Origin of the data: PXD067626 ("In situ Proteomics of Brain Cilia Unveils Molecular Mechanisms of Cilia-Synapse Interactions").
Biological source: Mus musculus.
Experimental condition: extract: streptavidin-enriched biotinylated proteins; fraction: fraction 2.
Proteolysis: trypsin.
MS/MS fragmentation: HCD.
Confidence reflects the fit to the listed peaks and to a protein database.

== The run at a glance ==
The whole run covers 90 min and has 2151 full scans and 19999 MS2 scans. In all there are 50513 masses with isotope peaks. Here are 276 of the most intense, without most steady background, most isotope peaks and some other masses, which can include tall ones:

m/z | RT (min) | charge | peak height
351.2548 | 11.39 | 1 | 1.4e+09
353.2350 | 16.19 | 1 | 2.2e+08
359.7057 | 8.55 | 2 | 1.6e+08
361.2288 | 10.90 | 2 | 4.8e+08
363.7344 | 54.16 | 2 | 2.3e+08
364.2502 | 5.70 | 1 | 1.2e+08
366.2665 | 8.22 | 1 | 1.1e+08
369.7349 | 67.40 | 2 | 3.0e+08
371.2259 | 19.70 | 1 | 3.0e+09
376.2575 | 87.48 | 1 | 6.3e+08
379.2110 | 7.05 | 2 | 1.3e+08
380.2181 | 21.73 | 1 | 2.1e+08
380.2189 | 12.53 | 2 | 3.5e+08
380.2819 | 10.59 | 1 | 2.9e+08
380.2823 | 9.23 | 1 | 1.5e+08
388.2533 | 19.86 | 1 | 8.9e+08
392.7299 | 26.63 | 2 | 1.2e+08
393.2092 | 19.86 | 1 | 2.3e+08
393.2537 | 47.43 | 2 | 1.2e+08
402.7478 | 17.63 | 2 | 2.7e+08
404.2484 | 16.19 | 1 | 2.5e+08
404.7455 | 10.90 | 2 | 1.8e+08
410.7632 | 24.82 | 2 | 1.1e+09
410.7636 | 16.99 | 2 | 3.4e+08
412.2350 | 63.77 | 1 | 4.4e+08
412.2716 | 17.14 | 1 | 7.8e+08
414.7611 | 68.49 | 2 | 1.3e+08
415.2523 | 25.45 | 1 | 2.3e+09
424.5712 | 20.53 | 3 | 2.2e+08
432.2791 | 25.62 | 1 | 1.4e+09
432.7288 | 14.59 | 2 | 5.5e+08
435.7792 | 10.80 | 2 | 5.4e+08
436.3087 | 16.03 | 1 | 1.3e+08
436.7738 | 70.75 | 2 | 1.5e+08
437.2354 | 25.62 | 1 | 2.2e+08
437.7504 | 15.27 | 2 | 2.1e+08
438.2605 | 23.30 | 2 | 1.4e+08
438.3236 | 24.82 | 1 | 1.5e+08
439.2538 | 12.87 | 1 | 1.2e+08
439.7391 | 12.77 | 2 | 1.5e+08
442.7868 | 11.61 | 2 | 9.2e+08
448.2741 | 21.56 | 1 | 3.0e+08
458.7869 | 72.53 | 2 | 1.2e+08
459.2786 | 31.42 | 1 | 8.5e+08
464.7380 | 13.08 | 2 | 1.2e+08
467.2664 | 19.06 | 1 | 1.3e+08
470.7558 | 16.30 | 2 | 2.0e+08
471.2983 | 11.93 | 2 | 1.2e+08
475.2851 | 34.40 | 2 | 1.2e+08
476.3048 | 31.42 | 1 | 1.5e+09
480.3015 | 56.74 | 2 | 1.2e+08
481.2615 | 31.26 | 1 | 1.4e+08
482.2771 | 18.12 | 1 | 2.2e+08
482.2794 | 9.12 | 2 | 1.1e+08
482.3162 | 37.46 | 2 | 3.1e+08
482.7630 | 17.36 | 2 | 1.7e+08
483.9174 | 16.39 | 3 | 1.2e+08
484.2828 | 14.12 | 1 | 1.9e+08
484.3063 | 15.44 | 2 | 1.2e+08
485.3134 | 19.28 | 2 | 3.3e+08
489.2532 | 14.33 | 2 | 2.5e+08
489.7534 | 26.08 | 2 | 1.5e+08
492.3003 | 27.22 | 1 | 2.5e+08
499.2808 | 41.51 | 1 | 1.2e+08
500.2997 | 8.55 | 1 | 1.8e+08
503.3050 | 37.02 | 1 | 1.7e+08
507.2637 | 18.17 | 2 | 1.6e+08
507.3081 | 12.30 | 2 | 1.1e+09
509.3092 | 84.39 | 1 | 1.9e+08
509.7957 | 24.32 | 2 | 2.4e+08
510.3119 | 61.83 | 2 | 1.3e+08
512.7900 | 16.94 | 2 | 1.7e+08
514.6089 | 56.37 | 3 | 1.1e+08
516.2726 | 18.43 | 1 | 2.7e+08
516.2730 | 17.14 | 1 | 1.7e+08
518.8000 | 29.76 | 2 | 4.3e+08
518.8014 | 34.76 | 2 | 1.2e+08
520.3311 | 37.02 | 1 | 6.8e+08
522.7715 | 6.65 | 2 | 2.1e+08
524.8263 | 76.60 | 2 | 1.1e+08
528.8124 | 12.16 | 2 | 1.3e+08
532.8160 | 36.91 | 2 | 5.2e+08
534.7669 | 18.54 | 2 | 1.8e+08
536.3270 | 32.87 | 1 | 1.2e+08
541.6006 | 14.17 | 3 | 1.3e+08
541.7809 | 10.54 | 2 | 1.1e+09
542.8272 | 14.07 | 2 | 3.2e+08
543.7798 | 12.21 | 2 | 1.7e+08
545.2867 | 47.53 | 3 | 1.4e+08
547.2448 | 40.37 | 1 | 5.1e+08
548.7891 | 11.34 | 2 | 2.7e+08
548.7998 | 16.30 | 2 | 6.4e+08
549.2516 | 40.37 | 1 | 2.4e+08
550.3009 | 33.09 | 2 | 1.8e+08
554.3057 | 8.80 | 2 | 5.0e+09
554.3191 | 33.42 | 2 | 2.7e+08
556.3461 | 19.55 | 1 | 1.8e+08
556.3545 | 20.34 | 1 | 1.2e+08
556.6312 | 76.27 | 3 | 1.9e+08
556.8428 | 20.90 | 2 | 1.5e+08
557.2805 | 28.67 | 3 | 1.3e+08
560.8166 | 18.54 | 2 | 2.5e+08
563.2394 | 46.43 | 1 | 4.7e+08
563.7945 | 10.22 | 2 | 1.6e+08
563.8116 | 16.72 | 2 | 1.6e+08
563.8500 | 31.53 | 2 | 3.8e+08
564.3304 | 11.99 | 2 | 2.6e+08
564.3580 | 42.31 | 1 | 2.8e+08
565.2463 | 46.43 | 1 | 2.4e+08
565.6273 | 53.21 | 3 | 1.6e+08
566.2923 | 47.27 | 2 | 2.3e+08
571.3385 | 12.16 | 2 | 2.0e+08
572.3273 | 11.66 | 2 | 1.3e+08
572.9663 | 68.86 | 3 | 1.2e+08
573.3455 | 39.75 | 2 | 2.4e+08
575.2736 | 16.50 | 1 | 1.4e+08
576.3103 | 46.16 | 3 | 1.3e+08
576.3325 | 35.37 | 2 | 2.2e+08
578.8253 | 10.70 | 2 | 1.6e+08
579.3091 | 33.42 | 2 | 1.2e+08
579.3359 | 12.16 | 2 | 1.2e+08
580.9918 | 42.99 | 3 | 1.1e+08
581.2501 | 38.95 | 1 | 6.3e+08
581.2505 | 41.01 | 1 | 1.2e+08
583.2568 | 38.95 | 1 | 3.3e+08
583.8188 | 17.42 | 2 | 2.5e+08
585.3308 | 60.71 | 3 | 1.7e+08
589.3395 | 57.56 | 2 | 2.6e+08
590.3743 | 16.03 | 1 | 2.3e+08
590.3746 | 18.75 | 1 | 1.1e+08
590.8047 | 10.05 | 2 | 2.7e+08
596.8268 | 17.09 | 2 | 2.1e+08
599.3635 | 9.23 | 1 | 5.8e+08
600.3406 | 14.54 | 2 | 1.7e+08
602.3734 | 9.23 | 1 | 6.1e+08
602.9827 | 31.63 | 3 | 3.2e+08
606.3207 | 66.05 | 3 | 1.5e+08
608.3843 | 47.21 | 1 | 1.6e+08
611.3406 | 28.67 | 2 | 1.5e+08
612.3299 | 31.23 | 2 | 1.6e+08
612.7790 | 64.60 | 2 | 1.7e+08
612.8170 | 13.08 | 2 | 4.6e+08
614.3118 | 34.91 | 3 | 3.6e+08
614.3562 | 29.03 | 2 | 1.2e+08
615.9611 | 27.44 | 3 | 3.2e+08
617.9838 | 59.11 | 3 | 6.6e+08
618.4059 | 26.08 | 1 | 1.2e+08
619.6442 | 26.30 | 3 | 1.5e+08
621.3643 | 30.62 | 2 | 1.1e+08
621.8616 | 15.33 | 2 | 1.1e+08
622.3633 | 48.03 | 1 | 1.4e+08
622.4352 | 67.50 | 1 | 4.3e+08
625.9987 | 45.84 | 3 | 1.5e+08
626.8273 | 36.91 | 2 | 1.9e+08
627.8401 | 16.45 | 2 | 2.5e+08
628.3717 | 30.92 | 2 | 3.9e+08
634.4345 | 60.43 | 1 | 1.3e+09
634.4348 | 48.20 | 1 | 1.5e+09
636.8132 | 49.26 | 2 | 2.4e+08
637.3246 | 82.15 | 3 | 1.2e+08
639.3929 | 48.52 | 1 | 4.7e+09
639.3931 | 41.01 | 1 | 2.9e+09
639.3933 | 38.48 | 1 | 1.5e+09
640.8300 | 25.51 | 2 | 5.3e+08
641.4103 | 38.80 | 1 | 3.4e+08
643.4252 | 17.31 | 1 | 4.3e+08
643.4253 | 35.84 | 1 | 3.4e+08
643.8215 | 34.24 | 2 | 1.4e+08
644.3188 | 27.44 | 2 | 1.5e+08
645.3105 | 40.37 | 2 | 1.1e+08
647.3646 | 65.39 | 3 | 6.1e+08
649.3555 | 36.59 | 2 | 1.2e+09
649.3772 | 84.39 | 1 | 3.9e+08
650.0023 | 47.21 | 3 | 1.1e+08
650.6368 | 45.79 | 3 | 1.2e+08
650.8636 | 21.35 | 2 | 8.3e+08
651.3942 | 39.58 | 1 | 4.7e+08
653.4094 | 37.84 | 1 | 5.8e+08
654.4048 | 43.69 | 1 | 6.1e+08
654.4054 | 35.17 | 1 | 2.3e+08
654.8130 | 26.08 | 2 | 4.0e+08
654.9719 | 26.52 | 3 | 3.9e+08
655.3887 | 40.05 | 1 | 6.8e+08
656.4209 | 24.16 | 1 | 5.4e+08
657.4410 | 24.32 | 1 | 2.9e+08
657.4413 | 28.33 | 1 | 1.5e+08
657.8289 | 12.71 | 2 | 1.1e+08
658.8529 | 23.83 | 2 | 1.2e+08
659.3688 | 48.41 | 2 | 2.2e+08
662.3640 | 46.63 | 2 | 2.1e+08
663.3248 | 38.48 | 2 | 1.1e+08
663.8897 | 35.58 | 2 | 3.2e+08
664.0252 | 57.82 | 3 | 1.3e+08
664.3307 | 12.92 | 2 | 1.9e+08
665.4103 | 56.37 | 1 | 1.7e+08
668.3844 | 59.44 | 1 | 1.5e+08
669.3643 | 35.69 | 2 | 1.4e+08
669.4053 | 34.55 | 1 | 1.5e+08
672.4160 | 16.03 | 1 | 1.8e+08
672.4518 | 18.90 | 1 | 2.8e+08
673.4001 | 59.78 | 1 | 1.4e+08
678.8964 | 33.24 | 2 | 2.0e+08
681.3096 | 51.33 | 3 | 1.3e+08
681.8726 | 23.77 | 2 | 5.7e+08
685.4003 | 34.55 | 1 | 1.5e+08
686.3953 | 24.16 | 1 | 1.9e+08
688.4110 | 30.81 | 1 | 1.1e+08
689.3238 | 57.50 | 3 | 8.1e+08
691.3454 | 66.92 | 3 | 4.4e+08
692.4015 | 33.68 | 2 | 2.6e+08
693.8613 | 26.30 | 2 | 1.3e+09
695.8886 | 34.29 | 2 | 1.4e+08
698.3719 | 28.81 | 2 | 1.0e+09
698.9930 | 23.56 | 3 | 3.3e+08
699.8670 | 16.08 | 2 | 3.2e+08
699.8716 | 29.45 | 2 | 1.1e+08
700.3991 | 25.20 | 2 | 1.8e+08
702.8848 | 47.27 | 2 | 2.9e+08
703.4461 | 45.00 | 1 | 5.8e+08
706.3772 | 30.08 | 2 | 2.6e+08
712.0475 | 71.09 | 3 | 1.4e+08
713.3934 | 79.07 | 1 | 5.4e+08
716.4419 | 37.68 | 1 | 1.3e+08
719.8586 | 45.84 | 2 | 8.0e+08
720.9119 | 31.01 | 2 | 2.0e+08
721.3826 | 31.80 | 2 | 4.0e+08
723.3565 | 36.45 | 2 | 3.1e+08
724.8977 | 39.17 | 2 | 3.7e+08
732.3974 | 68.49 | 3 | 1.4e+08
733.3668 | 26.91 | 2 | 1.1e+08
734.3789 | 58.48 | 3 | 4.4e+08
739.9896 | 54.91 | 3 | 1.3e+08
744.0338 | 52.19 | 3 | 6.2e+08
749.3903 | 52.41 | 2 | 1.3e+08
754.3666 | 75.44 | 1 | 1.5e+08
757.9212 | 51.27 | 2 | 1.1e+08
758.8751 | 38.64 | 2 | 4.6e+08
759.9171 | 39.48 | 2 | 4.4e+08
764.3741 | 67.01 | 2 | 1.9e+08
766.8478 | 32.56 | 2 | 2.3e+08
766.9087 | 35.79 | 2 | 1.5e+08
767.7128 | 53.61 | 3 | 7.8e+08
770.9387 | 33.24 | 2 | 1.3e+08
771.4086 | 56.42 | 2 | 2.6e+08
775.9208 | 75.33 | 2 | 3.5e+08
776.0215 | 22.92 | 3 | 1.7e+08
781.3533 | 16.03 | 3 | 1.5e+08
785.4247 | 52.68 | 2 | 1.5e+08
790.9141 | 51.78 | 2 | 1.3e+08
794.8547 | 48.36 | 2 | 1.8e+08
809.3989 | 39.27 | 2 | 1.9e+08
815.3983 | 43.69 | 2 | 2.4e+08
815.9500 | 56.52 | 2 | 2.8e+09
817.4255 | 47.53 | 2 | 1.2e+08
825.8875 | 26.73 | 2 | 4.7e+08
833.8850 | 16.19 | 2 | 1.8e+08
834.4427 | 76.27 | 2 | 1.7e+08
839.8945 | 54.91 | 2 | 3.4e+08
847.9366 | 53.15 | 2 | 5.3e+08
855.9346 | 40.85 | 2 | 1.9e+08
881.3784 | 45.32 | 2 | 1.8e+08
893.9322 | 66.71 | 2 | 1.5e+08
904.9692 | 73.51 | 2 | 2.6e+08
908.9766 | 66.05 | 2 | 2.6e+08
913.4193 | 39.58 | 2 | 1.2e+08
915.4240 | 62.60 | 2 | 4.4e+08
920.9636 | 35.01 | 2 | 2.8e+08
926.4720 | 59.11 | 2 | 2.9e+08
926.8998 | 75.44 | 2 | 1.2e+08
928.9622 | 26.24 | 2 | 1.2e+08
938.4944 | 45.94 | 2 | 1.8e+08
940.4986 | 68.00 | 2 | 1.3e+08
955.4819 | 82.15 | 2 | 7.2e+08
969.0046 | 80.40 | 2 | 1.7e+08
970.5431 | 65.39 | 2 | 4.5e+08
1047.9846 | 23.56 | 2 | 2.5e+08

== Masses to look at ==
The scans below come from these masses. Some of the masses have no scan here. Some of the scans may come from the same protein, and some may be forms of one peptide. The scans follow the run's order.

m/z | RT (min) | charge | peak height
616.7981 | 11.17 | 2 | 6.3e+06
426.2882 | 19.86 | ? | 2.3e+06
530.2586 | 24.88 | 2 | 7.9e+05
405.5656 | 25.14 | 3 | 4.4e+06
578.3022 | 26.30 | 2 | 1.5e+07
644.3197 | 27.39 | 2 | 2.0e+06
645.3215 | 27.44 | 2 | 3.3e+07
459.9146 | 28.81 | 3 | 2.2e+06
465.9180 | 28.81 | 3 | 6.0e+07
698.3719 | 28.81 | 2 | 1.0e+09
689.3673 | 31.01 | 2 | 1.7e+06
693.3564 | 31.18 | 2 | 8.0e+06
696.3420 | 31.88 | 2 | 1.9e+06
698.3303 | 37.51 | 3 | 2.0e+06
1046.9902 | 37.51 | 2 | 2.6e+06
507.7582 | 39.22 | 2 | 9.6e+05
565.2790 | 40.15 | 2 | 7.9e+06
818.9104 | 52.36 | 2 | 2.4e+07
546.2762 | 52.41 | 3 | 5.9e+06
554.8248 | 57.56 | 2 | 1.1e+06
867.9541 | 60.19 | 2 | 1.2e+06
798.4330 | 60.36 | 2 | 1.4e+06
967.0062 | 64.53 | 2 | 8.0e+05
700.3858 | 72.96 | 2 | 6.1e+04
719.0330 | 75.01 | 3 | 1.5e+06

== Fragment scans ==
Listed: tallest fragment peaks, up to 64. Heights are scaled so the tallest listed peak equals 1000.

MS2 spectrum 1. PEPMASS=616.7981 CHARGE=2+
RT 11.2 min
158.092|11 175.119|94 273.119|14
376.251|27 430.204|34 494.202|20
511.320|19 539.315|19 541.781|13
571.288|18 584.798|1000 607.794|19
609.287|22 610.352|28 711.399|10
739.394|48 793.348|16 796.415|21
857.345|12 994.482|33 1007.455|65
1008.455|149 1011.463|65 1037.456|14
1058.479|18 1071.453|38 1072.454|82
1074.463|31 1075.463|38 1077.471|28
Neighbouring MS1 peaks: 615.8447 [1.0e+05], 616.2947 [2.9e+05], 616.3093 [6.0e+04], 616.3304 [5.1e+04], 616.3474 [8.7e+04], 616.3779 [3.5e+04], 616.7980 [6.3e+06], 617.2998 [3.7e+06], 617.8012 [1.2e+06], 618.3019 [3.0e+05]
Peak identities: [(158.092, "y1-NH3"), (175.119, "y1"), (273.119, "y2-NH3"), (376.251, "b1"), (430.204, "y4-CH4SO"), (494.202, "y4"), (511.320, "a2"), (539.315, "b2"), (584.798, "precursor-CH4SO^2"), (607.794, "precursor-H2O^2"), (610.352, "b3"), (711.399, "a4"), (739.394, "b4"), (793.348, "y7-CH4SO"), (796.415, "b5"), (857.345, "y7"), (994.482, "b7-CH4SO"), (1058.479, "b7")]
Assignment: (tmtpro)-AYAEGM(ox)N(deam)R - 0.99
From: Citrate synthase, mitochondrial (Cs, Q9CZU6)

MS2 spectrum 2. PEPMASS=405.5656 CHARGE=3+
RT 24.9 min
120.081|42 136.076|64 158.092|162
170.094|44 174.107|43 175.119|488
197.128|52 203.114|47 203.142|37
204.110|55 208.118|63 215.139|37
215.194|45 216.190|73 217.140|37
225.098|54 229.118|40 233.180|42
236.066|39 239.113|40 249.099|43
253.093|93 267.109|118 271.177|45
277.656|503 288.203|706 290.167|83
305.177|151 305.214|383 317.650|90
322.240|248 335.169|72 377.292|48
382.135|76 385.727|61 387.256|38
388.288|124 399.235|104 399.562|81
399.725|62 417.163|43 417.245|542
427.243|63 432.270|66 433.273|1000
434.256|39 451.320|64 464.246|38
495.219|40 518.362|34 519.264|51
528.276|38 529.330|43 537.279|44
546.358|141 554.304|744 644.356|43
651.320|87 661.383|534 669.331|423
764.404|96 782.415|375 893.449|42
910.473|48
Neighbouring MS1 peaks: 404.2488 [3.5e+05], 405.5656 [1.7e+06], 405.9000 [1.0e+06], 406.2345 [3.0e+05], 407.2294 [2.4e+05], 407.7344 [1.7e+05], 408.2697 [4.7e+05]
Peak identities: [(158.092, "y1-NH3"), (175.119, "y1"), (225.098, "DH-CO internal"), (229.118, "LD internal"), (239.113, "HE-CO internal"), (249.099, "HE-H2O internal"), (253.093, "DH internal"), (267.109, "HE internal"), (271.177, "y2-NH3"), (277.656, "y4^2"), (288.203, "y2"), (305.214, "intact tag"), (335.169, "y5^2"), (382.135, "DHE internal"), (399.235, "y3-H2O"), (399.562, "precursor-H2O^3"), (399.725, "b4^2"), (417.245, "y3"), (433.273, "b1"), (464.246, "b5^2"), (495.219, "LDHE internal"), (518.362, "a2"), (529.330, "b2-NH3"), (537.279, "y4-NH3"), (546.358, "b2"), (554.304, "y4"), (644.356, "b3-NH3"), (651.320, "y5-H2O"), (661.383, "b3"), (669.331, "y5"), (764.404, "y6-H2O"), (782.415, "y6")]
Assignment: (tmtpro)-QLDHELR - 0.99
From: [F-actin]-monooxygenase MICAL1 (Mical1, Q8VDP3)

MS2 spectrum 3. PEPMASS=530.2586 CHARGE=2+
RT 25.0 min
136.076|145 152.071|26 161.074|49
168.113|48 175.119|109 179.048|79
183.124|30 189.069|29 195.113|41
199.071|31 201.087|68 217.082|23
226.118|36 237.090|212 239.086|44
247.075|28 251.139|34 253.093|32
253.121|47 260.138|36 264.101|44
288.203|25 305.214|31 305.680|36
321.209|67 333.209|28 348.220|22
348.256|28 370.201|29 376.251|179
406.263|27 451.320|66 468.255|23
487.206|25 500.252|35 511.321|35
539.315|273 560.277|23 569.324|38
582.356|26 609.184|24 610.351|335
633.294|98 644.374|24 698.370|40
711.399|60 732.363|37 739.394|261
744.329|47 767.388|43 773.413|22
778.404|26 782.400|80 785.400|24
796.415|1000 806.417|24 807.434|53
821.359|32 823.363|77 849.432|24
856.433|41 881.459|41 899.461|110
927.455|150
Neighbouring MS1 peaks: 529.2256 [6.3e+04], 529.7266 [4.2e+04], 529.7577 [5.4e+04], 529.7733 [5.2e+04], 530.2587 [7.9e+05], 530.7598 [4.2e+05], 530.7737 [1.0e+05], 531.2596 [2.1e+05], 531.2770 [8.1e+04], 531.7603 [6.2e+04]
Compared with scan 1, the neutral mass is about 173.08 Da lighter. The peaks in common include scan 1's b1, b2, b3, b4 and b5.
Peak identities: [(136.076, "imm. Y"), (161.074, "GM-CO internal"), (189.069, "GM internal"), (201.087, "AE internal"), (247.075, "y2-NH3"), (264.101, "y2"), (305.214, "intact tag"), (348.256, "a1"), (376.251, "b1"), (511.321, "a2"), (539.315, "b2"), (582.356, "a3"), (610.351, "b3"), (711.399, "a4"), (739.394, "b4"), (778.404, "b5-H2O"), (796.415, "b5"), (899.461, "a6"), (927.455, "b6")]
Assignment: (tmtpro)-AYAEGMN - 0.98
From: Citrate synthase, mitochondrial (Cs, Q9CZU6)

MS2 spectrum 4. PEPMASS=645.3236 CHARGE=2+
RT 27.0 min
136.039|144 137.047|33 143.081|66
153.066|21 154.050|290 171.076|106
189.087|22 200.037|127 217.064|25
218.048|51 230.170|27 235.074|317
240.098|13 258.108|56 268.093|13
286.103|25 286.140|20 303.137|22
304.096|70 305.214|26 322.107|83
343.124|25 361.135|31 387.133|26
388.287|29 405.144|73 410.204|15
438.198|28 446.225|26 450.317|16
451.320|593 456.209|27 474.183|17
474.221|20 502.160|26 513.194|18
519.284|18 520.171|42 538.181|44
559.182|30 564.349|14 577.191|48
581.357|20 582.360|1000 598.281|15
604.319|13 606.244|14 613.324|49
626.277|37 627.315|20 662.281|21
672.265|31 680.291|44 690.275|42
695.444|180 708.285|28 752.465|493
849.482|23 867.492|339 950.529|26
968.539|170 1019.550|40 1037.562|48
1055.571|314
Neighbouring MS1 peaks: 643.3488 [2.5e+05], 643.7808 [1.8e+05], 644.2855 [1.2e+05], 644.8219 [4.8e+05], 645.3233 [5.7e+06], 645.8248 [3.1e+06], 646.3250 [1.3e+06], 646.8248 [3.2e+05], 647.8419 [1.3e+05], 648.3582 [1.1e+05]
Peak identities: [(171.076, "b2-CH4SO"), (189.087, "ST internal"), (217.064, "b2-H2O"), (235.074, "b2"), (258.108, "b3-CH4SO"), (286.140, "DGL internal"), (304.096, "b3-H2O"), (305.214, "intact tag"), (322.107, "b3"), (361.135, "STDG internal"), (405.144, "b4-H2O"), (451.320, "y1"), (474.183, "b5-CH4SO"), (519.284, "y7-H2O^2"), (520.171, "b5-H2O"), (538.181, "b5"), (564.349, "y2-H2O"), (577.191, "b6-H2O"), (582.360, "y2"), (613.324, "precursor-CH4SO^2"), (680.291, "a7"), (690.275, "b7-H2O"), (695.444, "y3"), (708.285, "b7"), (752.465, "y4"), (849.482, "y5-H2O"), (867.492, "y5"), (950.529, "y6-H2O"), (968.539, "y6"), (1037.562, "y7-H2O"), (1055.571, "y7")]
Assignment: SM(ox)STDGLMK(tmtpro) - 0.99
From: Citrate synthase, mitochondrial (Cs, Q9CZU6)

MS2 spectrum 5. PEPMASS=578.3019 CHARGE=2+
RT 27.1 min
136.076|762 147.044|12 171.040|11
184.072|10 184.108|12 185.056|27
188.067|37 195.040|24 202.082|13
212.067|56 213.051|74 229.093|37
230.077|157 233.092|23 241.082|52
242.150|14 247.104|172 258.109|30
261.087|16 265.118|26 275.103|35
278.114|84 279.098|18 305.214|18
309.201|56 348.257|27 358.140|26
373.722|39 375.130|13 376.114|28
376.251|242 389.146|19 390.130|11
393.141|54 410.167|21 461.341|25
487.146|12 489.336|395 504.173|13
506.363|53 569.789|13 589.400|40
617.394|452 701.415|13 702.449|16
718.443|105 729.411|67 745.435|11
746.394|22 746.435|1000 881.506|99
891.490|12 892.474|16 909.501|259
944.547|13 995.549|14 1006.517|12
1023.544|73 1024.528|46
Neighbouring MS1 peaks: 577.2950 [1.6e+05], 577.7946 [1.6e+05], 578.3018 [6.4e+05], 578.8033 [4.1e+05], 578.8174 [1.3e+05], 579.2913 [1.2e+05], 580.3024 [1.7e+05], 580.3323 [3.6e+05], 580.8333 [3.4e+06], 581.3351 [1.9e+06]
Peak identities: [(136.076, "imm. Y"), (229.093, "y2-H2O"), (230.077, "y2-NH3"), (242.150, "LQ internal"), (247.104, "y2"), (258.109, "QE internal"), (278.114, "YN internal"), (305.214, "intact tag"), (348.257, "a1"), (376.251, "b1"), (393.141, "y3-NH3"), (410.167, "y3"), (461.341, "a2"), (489.336, "b2"), (569.789, "precursor-NH3^2"), (589.400, "a3"), (617.394, "b3"), (718.443, "a4"), (729.411, "b4-NH3"), (746.435, "b4"), (881.506, "a5"), (891.490, "b5-H2O"), (892.474, "b5-NH3"), (909.501, "b5"), (995.549, "a6"), (1006.517, "b6-NH3"), (1023.544, "b6")]
Assignment: (tmtpro)-ALQEYNN - 0.99
From: Eukaryotic translation initiation factor 3 subunit H (Eif3h, Q91WK2)

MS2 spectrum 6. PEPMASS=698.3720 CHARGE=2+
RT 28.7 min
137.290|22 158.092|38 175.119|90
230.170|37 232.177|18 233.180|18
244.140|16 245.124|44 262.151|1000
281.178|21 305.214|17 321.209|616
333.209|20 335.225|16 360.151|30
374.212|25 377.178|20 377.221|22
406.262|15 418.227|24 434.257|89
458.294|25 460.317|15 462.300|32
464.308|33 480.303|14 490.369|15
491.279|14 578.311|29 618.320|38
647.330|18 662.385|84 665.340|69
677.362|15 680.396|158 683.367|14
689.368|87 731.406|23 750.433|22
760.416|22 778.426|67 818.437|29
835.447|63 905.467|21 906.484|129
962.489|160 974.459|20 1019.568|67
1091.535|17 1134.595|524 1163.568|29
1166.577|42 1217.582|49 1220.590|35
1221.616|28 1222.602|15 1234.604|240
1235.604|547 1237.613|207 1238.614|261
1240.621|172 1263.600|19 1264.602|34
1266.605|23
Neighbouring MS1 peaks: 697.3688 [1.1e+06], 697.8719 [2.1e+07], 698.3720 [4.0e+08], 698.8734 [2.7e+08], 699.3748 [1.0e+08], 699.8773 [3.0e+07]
Peak identities: [(158.092, "y1-NH3"), (175.119, "y1"), (244.140, "y2-H2O"), (245.124, "y2-NH3"), (262.151, "y2"), (305.214, "intact tag"), (360.151, "y3-NH3"), (377.178, "y3"), (406.262, "a1"), (434.257, "b1"), (491.279, "b2"), (578.311, "b3"), (618.320, "y6"), (647.330, "b4-H2O"), (665.340, "b4"), (689.368, "precursor-H2O^2"), (731.406, "y7"), (750.433, "a5"), (760.416, "b5-H2O"), (778.426, "b5"), (818.437, "y8"), (835.447, "b6"), (905.467, "y9"), (906.484, "b7"), (962.489, "y10"), (1019.568, "b8"), (1134.595, "b9"), (1221.616, "b10")]
Assignment: (tmtpro)-EGSSIGAIDSR - 0.99
From: Citrate synthase, mitochondrial (Cs, Q9CZU6)

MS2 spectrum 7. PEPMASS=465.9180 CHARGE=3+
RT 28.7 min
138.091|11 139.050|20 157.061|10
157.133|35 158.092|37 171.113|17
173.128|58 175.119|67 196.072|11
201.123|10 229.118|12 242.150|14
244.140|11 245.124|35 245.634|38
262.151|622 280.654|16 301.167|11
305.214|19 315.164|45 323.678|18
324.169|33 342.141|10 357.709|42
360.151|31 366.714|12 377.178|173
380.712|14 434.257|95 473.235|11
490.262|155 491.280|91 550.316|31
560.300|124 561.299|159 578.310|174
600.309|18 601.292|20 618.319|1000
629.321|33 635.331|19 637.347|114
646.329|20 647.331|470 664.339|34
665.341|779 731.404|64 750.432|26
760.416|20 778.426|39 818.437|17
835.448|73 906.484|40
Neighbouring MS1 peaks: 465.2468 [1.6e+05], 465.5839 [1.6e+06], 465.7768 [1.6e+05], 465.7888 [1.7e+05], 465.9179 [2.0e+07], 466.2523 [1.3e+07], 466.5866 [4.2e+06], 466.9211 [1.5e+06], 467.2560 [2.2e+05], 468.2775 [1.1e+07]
Same neutral mass as scan 6, at another charge and at about the same time. The peaks in common include that scan's b6, b7, y1, y2, y3, y6, y7 and y8.
Peak identities: [(158.092, "y1-NH3"), (171.113, "IG internal"), (173.128, "SI-CO internal"), (175.119, "y1"), (201.123, "SI internal"), (229.118, "ID internal"), (242.150, "IGA internal"), (244.140, "y2-H2O"), (245.124, "y2-NH3"), (245.634, "y4^2"), (262.151, "y2"), (305.214, "intact tag"), (360.151, "y3-NH3"), (377.178, "y3"), (434.257, "b1"), (473.235, "y4-NH3"), (490.262, "y4"), (491.280, "b2"), (550.316, "a3"), (560.300, "b3-H2O"), (561.299, "y5"), (578.310, "b3"), (600.309, "y6-H2O"), (601.292, "y6-NH3"), (618.319, "y6"), (637.347, "a4"), (647.331, "b4-H2O"), (665.341, "b4"), (731.404, "y7"), (750.432, "a5"), (760.416, "b5-H2O"), (778.426, "b5"), (818.437, "y8"), (835.448, "b6"), (906.484, "b7")]
Assignment: (tmtpro)-EGSSIGAIDSR - 0.99
From: Citrate synthase, mitochondrial (Cs, Q9CZU6)

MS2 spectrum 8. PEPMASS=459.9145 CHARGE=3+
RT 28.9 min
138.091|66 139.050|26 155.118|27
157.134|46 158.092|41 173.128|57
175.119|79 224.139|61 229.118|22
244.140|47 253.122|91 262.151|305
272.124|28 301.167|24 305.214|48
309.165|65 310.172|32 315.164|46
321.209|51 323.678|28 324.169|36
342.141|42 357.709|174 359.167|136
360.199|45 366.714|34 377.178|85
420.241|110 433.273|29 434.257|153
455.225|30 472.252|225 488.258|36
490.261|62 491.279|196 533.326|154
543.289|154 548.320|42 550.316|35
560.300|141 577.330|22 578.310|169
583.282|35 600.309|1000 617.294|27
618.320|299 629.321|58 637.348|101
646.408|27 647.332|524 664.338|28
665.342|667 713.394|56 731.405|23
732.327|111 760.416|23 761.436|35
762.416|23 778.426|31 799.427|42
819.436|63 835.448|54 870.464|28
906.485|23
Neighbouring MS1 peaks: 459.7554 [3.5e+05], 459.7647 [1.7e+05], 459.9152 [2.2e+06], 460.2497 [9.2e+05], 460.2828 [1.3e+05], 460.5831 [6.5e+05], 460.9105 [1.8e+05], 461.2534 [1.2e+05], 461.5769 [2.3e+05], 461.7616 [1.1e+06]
Peak identities: nothing assigned
Assignment: no confident match

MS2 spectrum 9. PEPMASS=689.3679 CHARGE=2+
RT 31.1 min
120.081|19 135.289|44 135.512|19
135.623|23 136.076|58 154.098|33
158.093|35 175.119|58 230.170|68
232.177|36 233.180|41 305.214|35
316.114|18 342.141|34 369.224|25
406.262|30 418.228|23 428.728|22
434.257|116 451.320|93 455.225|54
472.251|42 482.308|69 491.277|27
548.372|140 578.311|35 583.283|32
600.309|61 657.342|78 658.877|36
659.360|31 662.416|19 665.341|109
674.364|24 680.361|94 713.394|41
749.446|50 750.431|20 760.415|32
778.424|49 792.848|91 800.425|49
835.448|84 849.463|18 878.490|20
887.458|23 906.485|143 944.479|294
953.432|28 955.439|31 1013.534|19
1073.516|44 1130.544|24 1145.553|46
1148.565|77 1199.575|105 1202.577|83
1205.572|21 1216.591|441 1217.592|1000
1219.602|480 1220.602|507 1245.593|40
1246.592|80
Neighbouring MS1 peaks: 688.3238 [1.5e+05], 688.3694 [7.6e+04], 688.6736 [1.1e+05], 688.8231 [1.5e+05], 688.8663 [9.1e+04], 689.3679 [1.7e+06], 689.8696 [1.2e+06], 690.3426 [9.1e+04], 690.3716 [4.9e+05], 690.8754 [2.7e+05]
Compared with scan 6, this peptide measures about 18.01 Da lighter. Recurring here: scan 6's b1, b2, b3, b4, b5, b6, b7 and y1. Moved by the same mass: scan 6's y6 to 600.309, y7 to 713.394, y8 to 800.425, y9 to 887.458, y10 to 944.479.
Peak identities: [(158.093, "y1-NH3"), (175.119, "y1"), (305.214, "intact tag"), (342.141, "y3-NH3"), (406.262, "a1"), (434.257, "b1"), (455.225, "y4-NH3"), (472.251, "y4"), (491.277, "b2"), (578.311, "b3"), (583.283, "y6-NH3"), (600.309, "y6"), (665.341, "b4"), (680.361, "precursor-H2O^2"), (713.394, "y7"), (750.431, "a5"), (760.415, "b5-H2O"), (778.424, "b5"), (800.425, "y8"), (835.448, "b6"), (878.490, "a7"), (887.458, "y9"), (906.485, "b7"), (944.479, "y10")]
Assignment: (tmtpro)-EGSSIGAIDS(-h2o)R - 0.55 / (tmtpro)-EGSSIGAID(-h2o)SR - 0.30
Too few site-determining ions to place the modification firmly.
From: Citrate synthase, mitochondrial (Cs, Q9CZU6)

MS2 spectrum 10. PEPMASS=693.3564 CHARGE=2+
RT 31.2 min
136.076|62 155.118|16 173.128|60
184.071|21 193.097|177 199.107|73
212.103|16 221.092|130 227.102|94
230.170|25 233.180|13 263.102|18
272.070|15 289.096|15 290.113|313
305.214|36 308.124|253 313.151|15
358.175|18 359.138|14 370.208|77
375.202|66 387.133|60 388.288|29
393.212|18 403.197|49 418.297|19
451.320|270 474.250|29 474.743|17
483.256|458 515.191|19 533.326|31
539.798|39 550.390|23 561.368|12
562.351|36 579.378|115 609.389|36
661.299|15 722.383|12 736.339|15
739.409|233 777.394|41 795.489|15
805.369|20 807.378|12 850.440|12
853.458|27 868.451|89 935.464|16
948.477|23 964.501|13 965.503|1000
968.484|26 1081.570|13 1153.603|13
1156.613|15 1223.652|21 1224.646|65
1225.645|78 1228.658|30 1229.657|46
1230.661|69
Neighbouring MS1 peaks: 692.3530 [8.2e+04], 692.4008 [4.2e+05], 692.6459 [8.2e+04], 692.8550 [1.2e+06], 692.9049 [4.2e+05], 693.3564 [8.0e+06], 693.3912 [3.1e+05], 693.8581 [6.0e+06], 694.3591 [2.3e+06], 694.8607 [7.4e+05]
Peak identities: [(136.076, "imm. Y"), (193.097, "a2"), (199.107, "PE-CO internal"), (221.092, "b2"), (227.102, "PE internal"), (289.096, "C(cam)Q internal"), (290.113, "b3-H2O"), (305.214, "intact tag"), (308.124, "b3"), (387.133, "PEC(cam) internal"), (403.197, "b4-H2O"), (451.320, "y1"), (474.250, "y5-H2O^2"), (474.743, "y5-NH3^2"), (483.256, "y5^2"), (515.191, "PEC(cam)Q internal"), (539.798, "y6^2"), (561.368, "y2-H2O"), (562.351, "y2-NH3"), (579.378, "y2"), (722.383, "y3-NH3"), (739.409, "y3"), (850.440, "y4-H2O"), (868.451, "y4"), (948.477, "y5-NH3"), (965.503, "y5")]
Assignment: GYSIPEC(cam)QK(tmtpro) - 0.99
From: Citrate synthase, mitochondrial (Cs, Q9CZU6)

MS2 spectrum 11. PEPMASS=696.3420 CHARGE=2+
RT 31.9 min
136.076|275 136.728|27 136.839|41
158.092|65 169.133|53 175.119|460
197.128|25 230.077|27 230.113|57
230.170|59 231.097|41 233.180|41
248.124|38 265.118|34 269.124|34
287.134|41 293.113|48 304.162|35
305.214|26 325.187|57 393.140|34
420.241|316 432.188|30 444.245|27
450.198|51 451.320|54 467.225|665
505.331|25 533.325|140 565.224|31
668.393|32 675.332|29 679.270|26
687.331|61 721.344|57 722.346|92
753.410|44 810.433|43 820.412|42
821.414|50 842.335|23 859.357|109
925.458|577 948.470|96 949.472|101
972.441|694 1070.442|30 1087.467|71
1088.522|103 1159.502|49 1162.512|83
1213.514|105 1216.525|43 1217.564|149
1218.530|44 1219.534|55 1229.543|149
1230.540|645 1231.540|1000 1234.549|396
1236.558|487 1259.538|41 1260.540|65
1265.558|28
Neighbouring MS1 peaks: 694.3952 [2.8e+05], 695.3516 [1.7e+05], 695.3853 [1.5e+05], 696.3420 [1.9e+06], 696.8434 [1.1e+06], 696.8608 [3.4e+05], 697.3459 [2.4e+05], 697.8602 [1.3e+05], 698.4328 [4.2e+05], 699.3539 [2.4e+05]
Peak identities: [(136.076, "imm. Y"), (158.092, "y1-NH3"), (175.119, "y1"), (230.077, "GGD internal"), (265.118, "YE-CO internal"), (287.134, "y2-NH3"), (293.113, "YE internal"), (304.162, "y2"), (305.214, "intact tag"), (393.140, "YGGD internal"), (420.241, "b1"), (450.198, "y3-NH3"), (467.225, "y3"), (505.331, "a2"), (533.325, "b2"), (565.224, "y4-NH3"), (668.393, "a3"), (679.270, "y6-NH3"), (687.331, "precursor-H2O^2"), (753.410, "b4"), (810.433, "b5"), (842.335, "y7-NH3"), (859.357, "y7"), (925.458, "b6"), (972.441, "y8"), (1088.522, "b7"), (1217.564, "b8")]
Assignment: (tmtpro)-DIYGGDYER - 0.99
From: Pantothenate kinase 2, mitochondrial (Pank2, Q7M753) (or a close relative)

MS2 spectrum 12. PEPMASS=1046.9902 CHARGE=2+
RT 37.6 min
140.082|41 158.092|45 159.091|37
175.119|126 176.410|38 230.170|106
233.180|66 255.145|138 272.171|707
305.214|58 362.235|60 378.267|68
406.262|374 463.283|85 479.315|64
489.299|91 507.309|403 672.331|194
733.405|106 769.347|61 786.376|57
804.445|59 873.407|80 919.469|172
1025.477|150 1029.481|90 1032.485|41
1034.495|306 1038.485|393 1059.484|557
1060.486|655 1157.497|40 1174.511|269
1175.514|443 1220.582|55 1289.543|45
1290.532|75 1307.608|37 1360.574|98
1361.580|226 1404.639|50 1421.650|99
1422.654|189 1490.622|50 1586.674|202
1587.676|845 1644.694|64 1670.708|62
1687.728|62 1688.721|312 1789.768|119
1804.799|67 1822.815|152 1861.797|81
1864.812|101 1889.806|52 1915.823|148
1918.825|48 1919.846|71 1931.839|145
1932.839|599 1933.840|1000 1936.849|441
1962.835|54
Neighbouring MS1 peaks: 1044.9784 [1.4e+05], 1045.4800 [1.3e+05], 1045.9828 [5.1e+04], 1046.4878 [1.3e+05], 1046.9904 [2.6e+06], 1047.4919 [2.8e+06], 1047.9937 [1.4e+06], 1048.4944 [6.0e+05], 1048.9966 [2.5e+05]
Peak identities: [(158.092, "y1-NH3"), (159.091, "imm. W"), (175.119, "y1"), (255.145, "y2-NH3"), (272.171, "y2"), (305.214, "intact tag"), (378.267, "a1"), (406.262, "b1"), (479.315, "a2"), (489.299, "b2-H2O"), (507.309, "b2"), (672.331, "y6"), (733.405, "b4"), (769.347, "y7-NH3"), (786.376, "y7"), (804.445, "b5"), (873.407, "y8"), (919.469, "b6"), (1034.495, "b7"), (1038.485, "precursor-NH3^2"), (1059.484, "y9"), (1060.486, "y9 iso1"), (1174.511, "y10"), (1220.582, "b8"), (1289.543, "y11"), (1307.608, "b9"), (1360.574, "y12"), (1421.650, "b10"), (1586.674, "y14"), (1687.728, "y15")]
Assignment: (tmtpro)-TTPEADDWSNPSSEPR - 0.99
From: [Pyruvate dehydrogenase (acetyl-transferring)] kinase isozyme 3, mitochondrial (Pdk3, Q922H2)

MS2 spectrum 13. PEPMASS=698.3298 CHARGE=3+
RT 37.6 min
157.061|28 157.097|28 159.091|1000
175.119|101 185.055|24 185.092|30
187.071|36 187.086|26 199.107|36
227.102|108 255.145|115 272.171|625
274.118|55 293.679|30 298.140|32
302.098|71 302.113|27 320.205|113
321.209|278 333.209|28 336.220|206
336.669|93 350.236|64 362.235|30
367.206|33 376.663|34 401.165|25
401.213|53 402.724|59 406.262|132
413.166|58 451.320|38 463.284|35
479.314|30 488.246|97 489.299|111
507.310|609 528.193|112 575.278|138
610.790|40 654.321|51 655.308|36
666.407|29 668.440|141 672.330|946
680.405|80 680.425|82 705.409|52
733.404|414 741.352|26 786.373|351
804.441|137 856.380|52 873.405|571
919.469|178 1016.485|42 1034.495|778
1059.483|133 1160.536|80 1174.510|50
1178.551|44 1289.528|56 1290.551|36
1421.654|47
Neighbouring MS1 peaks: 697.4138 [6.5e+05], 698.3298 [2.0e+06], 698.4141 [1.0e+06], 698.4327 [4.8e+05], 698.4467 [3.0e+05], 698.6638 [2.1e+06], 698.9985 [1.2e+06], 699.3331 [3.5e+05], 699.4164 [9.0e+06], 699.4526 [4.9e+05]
The same neutral mass as scan 12, in a different charge state and at about the same time. The peaks in common include that scan's y1, y2, y6, y7, y8, y9, y10 and y11.
Peak identities: [(157.097, "PS-CO internal"), (159.091, "imm. W"), (175.119, "y1"), (185.092, "PS internal"), (187.071, "AD internal"), (199.107, "TP internal"), (227.102, "PE internal"), (255.145, "y2-NH3"), (272.171, "y2"), (274.118, "WS internal"), (298.140, "PEA internal"), (302.098, "ADD internal"), (302.113, "DW internal"), (336.669, "y6^2"), (401.165, "PSSE internal"), (401.213, "y3"), (406.262, "b1"), (413.166, "PEAD internal"), (479.314, "a2"), (488.246, "y4"), (489.299, "b2-H2O"), (507.310, "b2"), (528.193, "PEADD internal"), (575.278, "y5"), (654.321, "y6-H2O"), (655.308, "y6-NH3"), (672.330, "y6"), (705.409, "a4"), (733.404, "b4"), (786.373, "y7"), (804.441, "b5"), (856.380, "y8-NH3"), (873.405, "y8"), (919.469, "b6"), (1016.485, "b7-H2O"), (1034.495, "b7"), (1059.483, "y9"), (1174.510, "y10"), (1289.528, "y11"), (1421.654, "b10")]
Assignment: (tmtpro)-TTPEADDWSNPSSEPR - 0.99
From: [Pyruvate dehydrogenase (acetyl-transferring)] kinase isozyme 3, mitochondrial (Pdk3, Q922H2)

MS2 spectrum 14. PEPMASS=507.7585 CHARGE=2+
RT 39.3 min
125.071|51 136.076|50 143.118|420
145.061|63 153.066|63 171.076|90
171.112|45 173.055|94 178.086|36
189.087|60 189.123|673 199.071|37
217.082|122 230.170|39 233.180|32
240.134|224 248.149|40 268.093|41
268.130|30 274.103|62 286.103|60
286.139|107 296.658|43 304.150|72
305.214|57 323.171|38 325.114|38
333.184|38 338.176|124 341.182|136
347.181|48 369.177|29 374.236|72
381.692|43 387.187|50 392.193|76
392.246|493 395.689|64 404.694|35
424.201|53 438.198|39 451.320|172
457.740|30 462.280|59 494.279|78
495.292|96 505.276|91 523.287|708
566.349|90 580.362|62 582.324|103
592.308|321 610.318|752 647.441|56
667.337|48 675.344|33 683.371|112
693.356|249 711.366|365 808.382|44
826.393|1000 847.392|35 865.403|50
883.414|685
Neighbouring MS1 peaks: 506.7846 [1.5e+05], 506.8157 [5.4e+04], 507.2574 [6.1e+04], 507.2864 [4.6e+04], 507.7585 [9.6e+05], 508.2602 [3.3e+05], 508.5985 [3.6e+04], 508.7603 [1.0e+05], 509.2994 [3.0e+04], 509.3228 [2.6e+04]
Peak identities: [(145.061, "DG-CO internal"), (171.076, "ST-H2O internal"), (171.112, "y2-H2O"), (173.055, "DG internal"), (189.087, "ST internal"), (189.123, "y2"), (199.071, "TD-H2O internal"), (217.082, "TD internal"), (274.103, "TDG internal"), (286.139, "y3-H2O"), (304.150, "y3"), (305.214, "intact tag"), (387.187, "y4-H2O"), (392.246, "b1"), (495.292, "a2"), (505.276, "b2-H2O"), (523.287, "b2"), (582.324, "a3"), (592.308, "b3-H2O"), (610.318, "b3"), (683.371, "a4"), (693.356, "b4-H2O"), (711.366, "b4"), (808.382, "b5-H2O"), (826.393, "b5"), (865.403, "b6-H2O"), (883.414, "b6")]
Assignment: (tmtpro)-SMSTDGL - 0.99
From: Citrate synthase, mitochondrial (Cs, Q9CZU6)

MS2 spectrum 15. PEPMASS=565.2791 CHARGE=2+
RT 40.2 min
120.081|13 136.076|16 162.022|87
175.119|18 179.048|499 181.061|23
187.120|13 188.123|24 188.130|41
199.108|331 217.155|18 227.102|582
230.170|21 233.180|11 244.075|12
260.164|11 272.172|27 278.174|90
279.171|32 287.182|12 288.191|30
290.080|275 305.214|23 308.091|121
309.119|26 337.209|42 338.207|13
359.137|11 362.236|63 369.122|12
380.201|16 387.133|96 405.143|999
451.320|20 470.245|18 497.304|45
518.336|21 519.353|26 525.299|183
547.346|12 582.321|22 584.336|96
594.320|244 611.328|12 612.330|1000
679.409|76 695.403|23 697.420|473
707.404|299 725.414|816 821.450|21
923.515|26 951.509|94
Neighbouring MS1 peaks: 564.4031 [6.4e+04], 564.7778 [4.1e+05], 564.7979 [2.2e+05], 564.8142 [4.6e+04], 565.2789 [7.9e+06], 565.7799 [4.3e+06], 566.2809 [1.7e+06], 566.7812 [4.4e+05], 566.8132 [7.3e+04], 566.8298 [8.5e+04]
Peak identities: [(136.076, "imm. Y"), (179.048, "y1"), (199.108, "PE-CO internal"), (227.102, "PE internal"), (290.080, "y2-H2O"), (305.214, "intact tag"), (308.091, "y2"), (362.236, "b1"), (387.133, "y3-H2O"), (405.143, "y3"), (497.304, "a2"), (525.299, "b2"), (584.336, "a3"), (594.320, "b3-H2O"), (612.330, "b3"), (697.420, "a4"), (707.404, "b4-H2O"), (725.414, "b4"), (923.515, "a6"), (951.509, "b6")]
Assignment: (tmtpro)-GYSIPEC(cam) - 0.99
From: Citrate synthase, mitochondrial (Cs, Q9CZU6)

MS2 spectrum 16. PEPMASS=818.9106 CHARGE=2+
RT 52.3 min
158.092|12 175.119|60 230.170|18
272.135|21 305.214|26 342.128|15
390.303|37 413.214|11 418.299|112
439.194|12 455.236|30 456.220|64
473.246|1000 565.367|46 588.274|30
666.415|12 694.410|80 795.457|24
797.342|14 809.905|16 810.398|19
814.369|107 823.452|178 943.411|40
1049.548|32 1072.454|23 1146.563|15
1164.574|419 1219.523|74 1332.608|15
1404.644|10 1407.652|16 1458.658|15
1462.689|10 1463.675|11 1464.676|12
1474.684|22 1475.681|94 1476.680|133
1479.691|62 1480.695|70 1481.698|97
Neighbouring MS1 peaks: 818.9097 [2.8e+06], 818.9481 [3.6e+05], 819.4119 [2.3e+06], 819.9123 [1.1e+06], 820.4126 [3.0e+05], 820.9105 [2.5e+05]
Peak identities: [(158.092, "y1-NH3"), (175.119, "y1"), (272.135, "y2-NH3"), (305.214, "intact tag"), (342.128, "PED internal"), (390.303, "a1"), (418.299, "b1"), (455.236, "y4-H2O"), (456.220, "y4-NH3"), (473.246, "y4"), (565.367, "b2"), (588.274, "y5"), (666.415, "a3"), (694.410, "b3"), (795.457, "a4"), (797.342, "y7-NH3"), (809.905, "precursor-H2O^2"), (810.398, "precursor-NH3^2"), (814.369, "y7"), (823.452, "b4"), (943.411, "y8"), (1049.548, "b6"), (1072.454, "y9"), (1146.563, "b7-H2O"), (1164.574, "b7"), (1219.523, "y10"), (1462.689, "b10")]
Assignment: (tmtpro)-LFEEPEDPSNR - 0.99
From: Serine/threonine-protein phosphatase 2A 55 kDa regulatory subunit B alpha isoform (Ppp2r2a, Q6P1F6) (or a close relative)

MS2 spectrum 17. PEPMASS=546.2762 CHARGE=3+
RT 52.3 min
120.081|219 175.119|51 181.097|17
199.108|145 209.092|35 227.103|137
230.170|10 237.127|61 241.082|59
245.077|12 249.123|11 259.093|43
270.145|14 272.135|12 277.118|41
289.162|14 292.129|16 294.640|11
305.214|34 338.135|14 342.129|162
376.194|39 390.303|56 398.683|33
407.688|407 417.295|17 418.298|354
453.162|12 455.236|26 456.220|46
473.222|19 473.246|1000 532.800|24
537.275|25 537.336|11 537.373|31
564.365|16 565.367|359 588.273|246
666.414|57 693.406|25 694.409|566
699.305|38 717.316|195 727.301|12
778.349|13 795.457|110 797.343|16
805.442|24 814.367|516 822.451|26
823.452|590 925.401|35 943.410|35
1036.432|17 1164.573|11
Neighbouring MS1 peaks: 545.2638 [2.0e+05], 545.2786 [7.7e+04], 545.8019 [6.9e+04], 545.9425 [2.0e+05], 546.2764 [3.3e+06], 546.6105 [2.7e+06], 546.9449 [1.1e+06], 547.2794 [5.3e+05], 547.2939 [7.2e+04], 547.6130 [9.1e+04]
The same neutral mass as scan 16, at another charge and at about the same time. Recurring here: that scan's b3, b4, b7, y1, y4, y5, y7 and y8.
Peak identities: [(120.081, "imm. F"), (175.119, "y1"), (199.108, "EP-CO internal"), (209.092, "EP-H2O internal"), (227.103, "EP internal"), (237.127, "y4^2"), (241.082, "EE-H2O internal"), (245.077, "ED internal"), (249.123, "FE-CO internal"), (259.093, "EE internal"), (272.135, "y2-NH3"), (277.118, "FE internal"), (289.162, "y2"), (294.640, "y5^2"), (305.214, "intact tag"), (342.129, "PED internal"), (376.194, "y3"), (390.303, "a1"), (398.683, "y7-H2O^2"), (407.688, "y7^2"), (418.298, "b1"), (455.236, "y4-H2O"), (456.220, "y4-NH3"), (473.246, "y4"), (537.373, "a2"), (565.367, "b2"), (588.273, "y5"), (666.414, "a3"), (694.409, "b3"), (699.305, "y6-H2O"), (717.316, "y6"), (795.457, "a4"), (797.343, "y7-NH3"), (805.442, "b4-H2O"), (814.367, "y7"), (823.452, "b4"), (925.401, "y8-H2O"), (943.410, "y8"), (1164.573, "b7")]
Assignment: (tmtpro)-LFEEPEDPSNR - 0.99
From: Serine/threonine-protein phosphatase 2A 55 kDa regulatory subunit B alpha isoform (Ppp2r2a, Q6P1F6) (or a close relative)

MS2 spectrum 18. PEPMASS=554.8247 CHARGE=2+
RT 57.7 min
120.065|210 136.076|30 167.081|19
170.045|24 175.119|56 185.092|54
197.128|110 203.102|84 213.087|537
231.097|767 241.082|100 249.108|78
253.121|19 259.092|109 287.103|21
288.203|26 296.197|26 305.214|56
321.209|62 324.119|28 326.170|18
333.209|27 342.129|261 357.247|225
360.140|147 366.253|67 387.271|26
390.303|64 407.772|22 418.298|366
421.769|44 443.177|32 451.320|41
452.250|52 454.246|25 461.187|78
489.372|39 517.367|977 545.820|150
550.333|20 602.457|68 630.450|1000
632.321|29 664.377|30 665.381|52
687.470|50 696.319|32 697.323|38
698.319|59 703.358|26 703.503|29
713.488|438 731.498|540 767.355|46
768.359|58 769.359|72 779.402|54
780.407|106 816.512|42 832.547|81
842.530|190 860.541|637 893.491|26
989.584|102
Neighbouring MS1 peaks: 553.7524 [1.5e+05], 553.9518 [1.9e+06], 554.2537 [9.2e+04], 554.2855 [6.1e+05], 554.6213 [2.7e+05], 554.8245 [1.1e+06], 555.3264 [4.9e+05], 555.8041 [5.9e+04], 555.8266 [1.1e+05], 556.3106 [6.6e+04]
Peak identities: [(120.065, "y1"), (231.097, "y2-H2O"), (241.082, "EE-H2O internal"), (249.108, "y2"), (259.092, "EE internal"), (305.214, "intact tag"), (360.140, "y3-H2O"), (390.303, "a1"), (418.298, "b1"), (461.187, "y4-H2O"), (489.372, "a2"), (517.367, "b2"), (545.820, "precursor-H2O^2"), (602.457, "a3"), (630.450, "b3"), (703.503, "a4"), (713.488, "b4-H2O"), (731.498, "b4"), (832.547, "a5"), (842.530, "b5-H2O"), (860.541, "b5"), (989.584, "b6")]
Assignment: (tmtpro)-LVITEET - 0.99
From: Phenylalanine--tRNA ligase beta subunit (Farsb, Q9WUA2)

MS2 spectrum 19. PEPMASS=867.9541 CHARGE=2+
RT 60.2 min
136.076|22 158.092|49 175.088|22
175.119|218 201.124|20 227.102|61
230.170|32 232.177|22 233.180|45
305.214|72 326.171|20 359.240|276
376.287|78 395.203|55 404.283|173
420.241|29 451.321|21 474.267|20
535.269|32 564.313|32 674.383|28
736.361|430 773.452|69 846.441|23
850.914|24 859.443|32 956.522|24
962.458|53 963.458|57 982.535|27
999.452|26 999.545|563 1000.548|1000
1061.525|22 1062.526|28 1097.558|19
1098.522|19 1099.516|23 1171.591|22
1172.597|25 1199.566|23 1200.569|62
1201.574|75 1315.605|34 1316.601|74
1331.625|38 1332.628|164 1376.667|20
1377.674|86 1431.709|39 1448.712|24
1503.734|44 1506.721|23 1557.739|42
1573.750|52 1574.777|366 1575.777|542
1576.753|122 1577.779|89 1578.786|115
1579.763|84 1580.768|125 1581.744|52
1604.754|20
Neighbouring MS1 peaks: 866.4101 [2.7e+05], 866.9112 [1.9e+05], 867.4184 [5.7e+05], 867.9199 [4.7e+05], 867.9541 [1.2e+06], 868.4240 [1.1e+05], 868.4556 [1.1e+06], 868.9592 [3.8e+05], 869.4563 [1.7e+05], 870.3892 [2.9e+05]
Peak identities: [(158.092, "y1-NH3"), (175.119, "y1"), (305.214, "intact tag"), (326.171, "PEV internal"), (359.240, "y3"), (376.287, "a1"), (404.283, "b1"), (474.267, "y4"), (564.313, "b2"), (674.383, "y6"), (736.361, "b4"), (773.452, "y7"), (859.443, "precursor-NH3^2"), (962.458, "b6"), (963.458, "b6 iso1"), (999.545, "y9"), (1061.525, "b7"), (1062.526, "b7 iso1"), (1171.591, "y11"), (1172.597, "y11 iso1"), (1331.625, "y12"), (1376.667, "b10")]
Assignment: (tmtpro)-VC(cam)GDPEVTVDALR - 0.99
From: E3 ubiquitin-protein ligase HECTD3 (Hectd3, Q3U487)

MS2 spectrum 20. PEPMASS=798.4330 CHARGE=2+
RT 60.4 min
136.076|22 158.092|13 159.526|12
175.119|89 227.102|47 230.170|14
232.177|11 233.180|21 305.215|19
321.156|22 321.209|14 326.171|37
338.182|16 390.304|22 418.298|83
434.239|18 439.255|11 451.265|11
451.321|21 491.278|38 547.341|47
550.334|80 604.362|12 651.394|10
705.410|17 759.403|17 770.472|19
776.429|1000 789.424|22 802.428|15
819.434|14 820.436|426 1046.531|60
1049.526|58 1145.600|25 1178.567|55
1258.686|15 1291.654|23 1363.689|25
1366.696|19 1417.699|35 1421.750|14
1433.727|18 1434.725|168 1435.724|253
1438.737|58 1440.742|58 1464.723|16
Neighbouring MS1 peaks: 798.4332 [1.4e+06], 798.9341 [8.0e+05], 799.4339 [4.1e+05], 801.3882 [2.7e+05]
Peak identities: [(136.076, "imm. Y"), (158.092, "y1-NH3"), (175.119, "y1"), (227.102, "PE internal"), (305.215, "intact tag"), (321.156, "y2-NH3"), (326.171, "PEV internal"), (338.182, "y2"), (390.304, "a1"), (418.298, "b1"), (434.239, "y3-NH3"), (439.255, "PEVL internal"), (451.265, "y3"), (547.341, "b2"), (550.334, "y4"), (604.362, "b3"), (705.410, "b4"), (759.403, "y6-NH3"), (776.429, "y6"), (789.424, "precursor-H2O^2"), (802.428, "b5-H2O"), (820.436, "b5"), (1046.531, "b7"), (1049.526, "y9"), (1145.600, "b8"), (1178.567, "y10"), (1258.686, "b9"), (1421.750, "b10")]
Assignment: (tmtpro)-LEGTDPEVLYR - 0.99
From: E3 ubiquitin-protein ligase HECTD3 (Hectd3, Q3U487)

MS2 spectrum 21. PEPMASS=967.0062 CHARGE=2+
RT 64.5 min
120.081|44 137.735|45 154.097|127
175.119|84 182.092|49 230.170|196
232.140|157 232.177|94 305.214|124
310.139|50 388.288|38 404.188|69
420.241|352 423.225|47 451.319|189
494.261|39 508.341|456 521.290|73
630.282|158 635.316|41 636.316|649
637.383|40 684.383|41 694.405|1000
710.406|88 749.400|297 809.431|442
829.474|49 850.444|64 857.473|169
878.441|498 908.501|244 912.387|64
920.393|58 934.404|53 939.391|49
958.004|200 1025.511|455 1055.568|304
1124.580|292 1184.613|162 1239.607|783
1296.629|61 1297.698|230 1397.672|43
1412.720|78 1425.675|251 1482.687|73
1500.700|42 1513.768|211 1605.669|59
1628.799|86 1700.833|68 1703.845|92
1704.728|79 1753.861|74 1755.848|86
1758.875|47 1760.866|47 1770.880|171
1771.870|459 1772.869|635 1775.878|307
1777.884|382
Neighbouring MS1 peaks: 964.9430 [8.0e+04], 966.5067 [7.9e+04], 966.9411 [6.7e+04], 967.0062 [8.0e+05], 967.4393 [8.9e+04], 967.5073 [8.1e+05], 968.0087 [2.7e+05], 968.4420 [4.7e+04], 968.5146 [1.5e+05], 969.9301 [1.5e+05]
Peak identities: [(120.081, "imm. F"), (305.214, "intact tag"), (420.241, "b1"), (451.319, "y1"), (508.341, "y2"), (521.290, "b2"), (636.316, "b3"), (637.383, "y3"), (694.405, "y4"), (749.400, "b4"), (809.431, "y5"), (850.444, "a5"), (878.441, "b5"), (908.501, "y6"), (958.004, "precursor-H2O^2"), (1025.511, "b6"), (1055.568, "y7"), (1124.580, "b7"), (1184.613, "y8"), (1239.607, "b8"), (1296.629, "b9"), (1297.698, "y9"), (1397.672, "a10"), (1412.720, "y10"), (1425.675, "b10"), (1482.687, "b11"), (1513.768, "y11")]
Assignment: (tmtpro)-DTDLEFVDGEGK(tmtpro) - 0.99
From: Leucine-rich repeat LGI family member 3 (Lgi3, Q8K406)

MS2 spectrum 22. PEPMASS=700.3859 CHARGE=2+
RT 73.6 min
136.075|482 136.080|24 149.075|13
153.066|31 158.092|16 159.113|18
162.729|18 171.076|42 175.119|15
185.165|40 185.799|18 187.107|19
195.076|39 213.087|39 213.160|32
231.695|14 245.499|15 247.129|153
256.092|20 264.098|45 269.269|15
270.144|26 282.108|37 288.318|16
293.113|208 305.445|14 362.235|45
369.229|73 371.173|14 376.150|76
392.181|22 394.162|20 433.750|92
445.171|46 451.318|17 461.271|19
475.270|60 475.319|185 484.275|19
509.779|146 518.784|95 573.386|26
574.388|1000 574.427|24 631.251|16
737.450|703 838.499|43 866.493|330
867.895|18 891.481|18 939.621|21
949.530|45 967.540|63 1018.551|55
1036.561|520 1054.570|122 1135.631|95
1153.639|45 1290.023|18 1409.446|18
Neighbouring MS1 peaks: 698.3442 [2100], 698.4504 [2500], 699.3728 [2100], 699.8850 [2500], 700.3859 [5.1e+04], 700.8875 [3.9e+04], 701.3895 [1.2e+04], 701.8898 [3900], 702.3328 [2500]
Peak identities: [(136.075, "imm. Y"), (159.113, "SV-CO internal"), (185.165, "LV-CO internal"), (187.107, "SV internal"), (213.160, "LV internal"), (247.129, "y2"), (293.113, "YE internal"), (362.235, "b1"), (376.150, "YET-H2O internal"), (392.181, "VYE internal"), (394.162, "YET internal"), (475.319, "b2"), (574.388, "b3"), (737.450, "b4"), (838.499, "a5"), (866.493, "b5"), (949.530, "b6-H2O"), (967.540, "b6"), (1036.561, "b7-H2O"), (1054.570, "b7"), (1135.631, "b8-H2O"), (1153.639, "b8")]
Assignment: (tmtpro)-GLVYETSVLD - 0.99
From: Citrate synthase, mitochondrial (Cs, Q9CZU6)

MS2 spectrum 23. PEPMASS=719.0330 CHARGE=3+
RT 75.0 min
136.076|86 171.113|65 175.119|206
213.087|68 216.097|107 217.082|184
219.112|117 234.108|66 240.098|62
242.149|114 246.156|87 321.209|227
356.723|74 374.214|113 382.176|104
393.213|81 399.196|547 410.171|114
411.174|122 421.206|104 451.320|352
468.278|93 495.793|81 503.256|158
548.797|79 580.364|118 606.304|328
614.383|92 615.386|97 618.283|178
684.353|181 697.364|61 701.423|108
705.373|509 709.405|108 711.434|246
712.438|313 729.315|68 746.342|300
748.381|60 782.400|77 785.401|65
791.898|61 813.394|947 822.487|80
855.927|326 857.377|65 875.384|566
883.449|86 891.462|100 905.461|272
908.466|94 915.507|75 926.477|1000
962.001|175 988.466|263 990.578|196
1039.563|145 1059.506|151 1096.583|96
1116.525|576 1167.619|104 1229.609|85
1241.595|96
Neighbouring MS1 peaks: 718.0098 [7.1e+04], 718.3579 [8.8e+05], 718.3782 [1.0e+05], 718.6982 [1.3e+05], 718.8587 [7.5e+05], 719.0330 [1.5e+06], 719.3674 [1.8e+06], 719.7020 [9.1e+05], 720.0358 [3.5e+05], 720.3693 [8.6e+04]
Peak identities: [(136.076, "imm. Y"), (171.113, "IG internal"), (175.119, "y1"), (217.082, "SE internal"), (242.149, "IGA internal"), (246.156, "y2"), (374.214, "y3"), (468.278, "b1"), (503.256, "y4"), (606.304, "y11-H2O^2"), (618.283, "y5"), (684.353, "b3"), (729.315, "y6-NH3"), (746.342, "y6"), (785.401, "a4"), (813.394, "b4"), (857.377, "y7-H2O"), (875.384, "y7"), (908.466, "b5-H2O"), (926.477, "b5"), (988.466, "y8"), (1039.563, "b6"), (1059.506, "y9"), (1096.583, "b7"), (1116.525, "y10"), (1167.619, "b8"), (1229.609, "y11")]
Assignment: (tmtpro)-YSEELIGALEQDEQAR - 0.99
From: Plexin-A2 (Plxna2, P70207)

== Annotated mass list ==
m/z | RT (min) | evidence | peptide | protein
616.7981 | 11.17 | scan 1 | (tmtpro)-AYAEGM(ox)N(deam)R | Cs
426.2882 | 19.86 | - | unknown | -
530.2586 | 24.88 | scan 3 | (tmtpro)-AYAEGMN | Cs
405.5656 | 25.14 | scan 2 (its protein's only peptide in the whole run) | (tmtpro)-QLDHELR | Mical1 (rests on one peptide)
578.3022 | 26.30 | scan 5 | (tmtpro)-ALQEYNN | Eif3h
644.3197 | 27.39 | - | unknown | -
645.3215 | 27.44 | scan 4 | SM(ox)STDGLMK(tmtpro) | Cs
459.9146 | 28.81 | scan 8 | unknown | -
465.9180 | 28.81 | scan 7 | (tmtpro)-EGSSIGAIDSR | Cs
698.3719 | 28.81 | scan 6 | (tmtpro)-EGSSIGAIDSR | Cs
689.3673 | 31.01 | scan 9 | (tmtpro)-EGSSIGAIDS(-h2o)R (site uncertain) | Cs
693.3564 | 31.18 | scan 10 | GYSIPEC(cam)QK(tmtpro) | Cs
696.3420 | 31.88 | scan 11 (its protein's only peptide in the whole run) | (tmtpro)-DIYGGDYER | Pank2 (or a close relative) (rests on one peptide)
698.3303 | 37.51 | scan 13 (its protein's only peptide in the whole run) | (tmtpro)-TTPEADDWSNPSSEPR | Pdk3 (rests on one peptide)
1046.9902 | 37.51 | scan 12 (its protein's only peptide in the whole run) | (tmtpro)-TTPEADDWSNPSSEPR | Pdk3 (rests on one peptide)
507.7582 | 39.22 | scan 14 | (tmtpro)-SMSTDGL | Cs
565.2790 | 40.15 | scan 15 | (tmtpro)-GYSIPEC(cam) | Cs
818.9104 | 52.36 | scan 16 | (tmtpro)-LFEEPEDPSNR | Ppp2r2a (or a close relative)
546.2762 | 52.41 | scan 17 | (tmtpro)-LFEEPEDPSNR | Ppp2r2a (or a close relative)
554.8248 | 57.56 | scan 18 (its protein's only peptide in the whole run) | (tmtpro)-LVITEET | Farsb (rests on one peptide)
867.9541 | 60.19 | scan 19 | (tmtpro)-VC(cam)GDPEVTVDALR | Hectd3
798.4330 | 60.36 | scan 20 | (tmtpro)-LEGTDPEVLYR | Hectd3
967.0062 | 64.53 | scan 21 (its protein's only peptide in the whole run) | (tmtpro)-DTDLEFVDGEGK(tmtpro) | Lgi3 (rests on one peptide)
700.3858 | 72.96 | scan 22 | (tmtpro)-GLVYETSVLD | Cs
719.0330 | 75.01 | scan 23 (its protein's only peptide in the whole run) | (tmtpro)-YSEELIGALEQDEQAR | Plxna2 (rests on one peptide)

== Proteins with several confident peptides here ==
- Scans 1, 3, 4, 6, 7, 9, 10, 14, 15 and 22: 8 peptides of Citrate synthase, mitochondrial (Cs, Q9CZU6). These scans cover residues 77-86, 95-103, 184-191, 223-233 and 451-459 of its 464 residues.
- Scans 19 and 20: 2 peptides of E3 ubiquitin-protein ligase HECTD3 (Hectd3, Q3U487). These scans cover residues 396-406 and 743-755 of its 861 residues.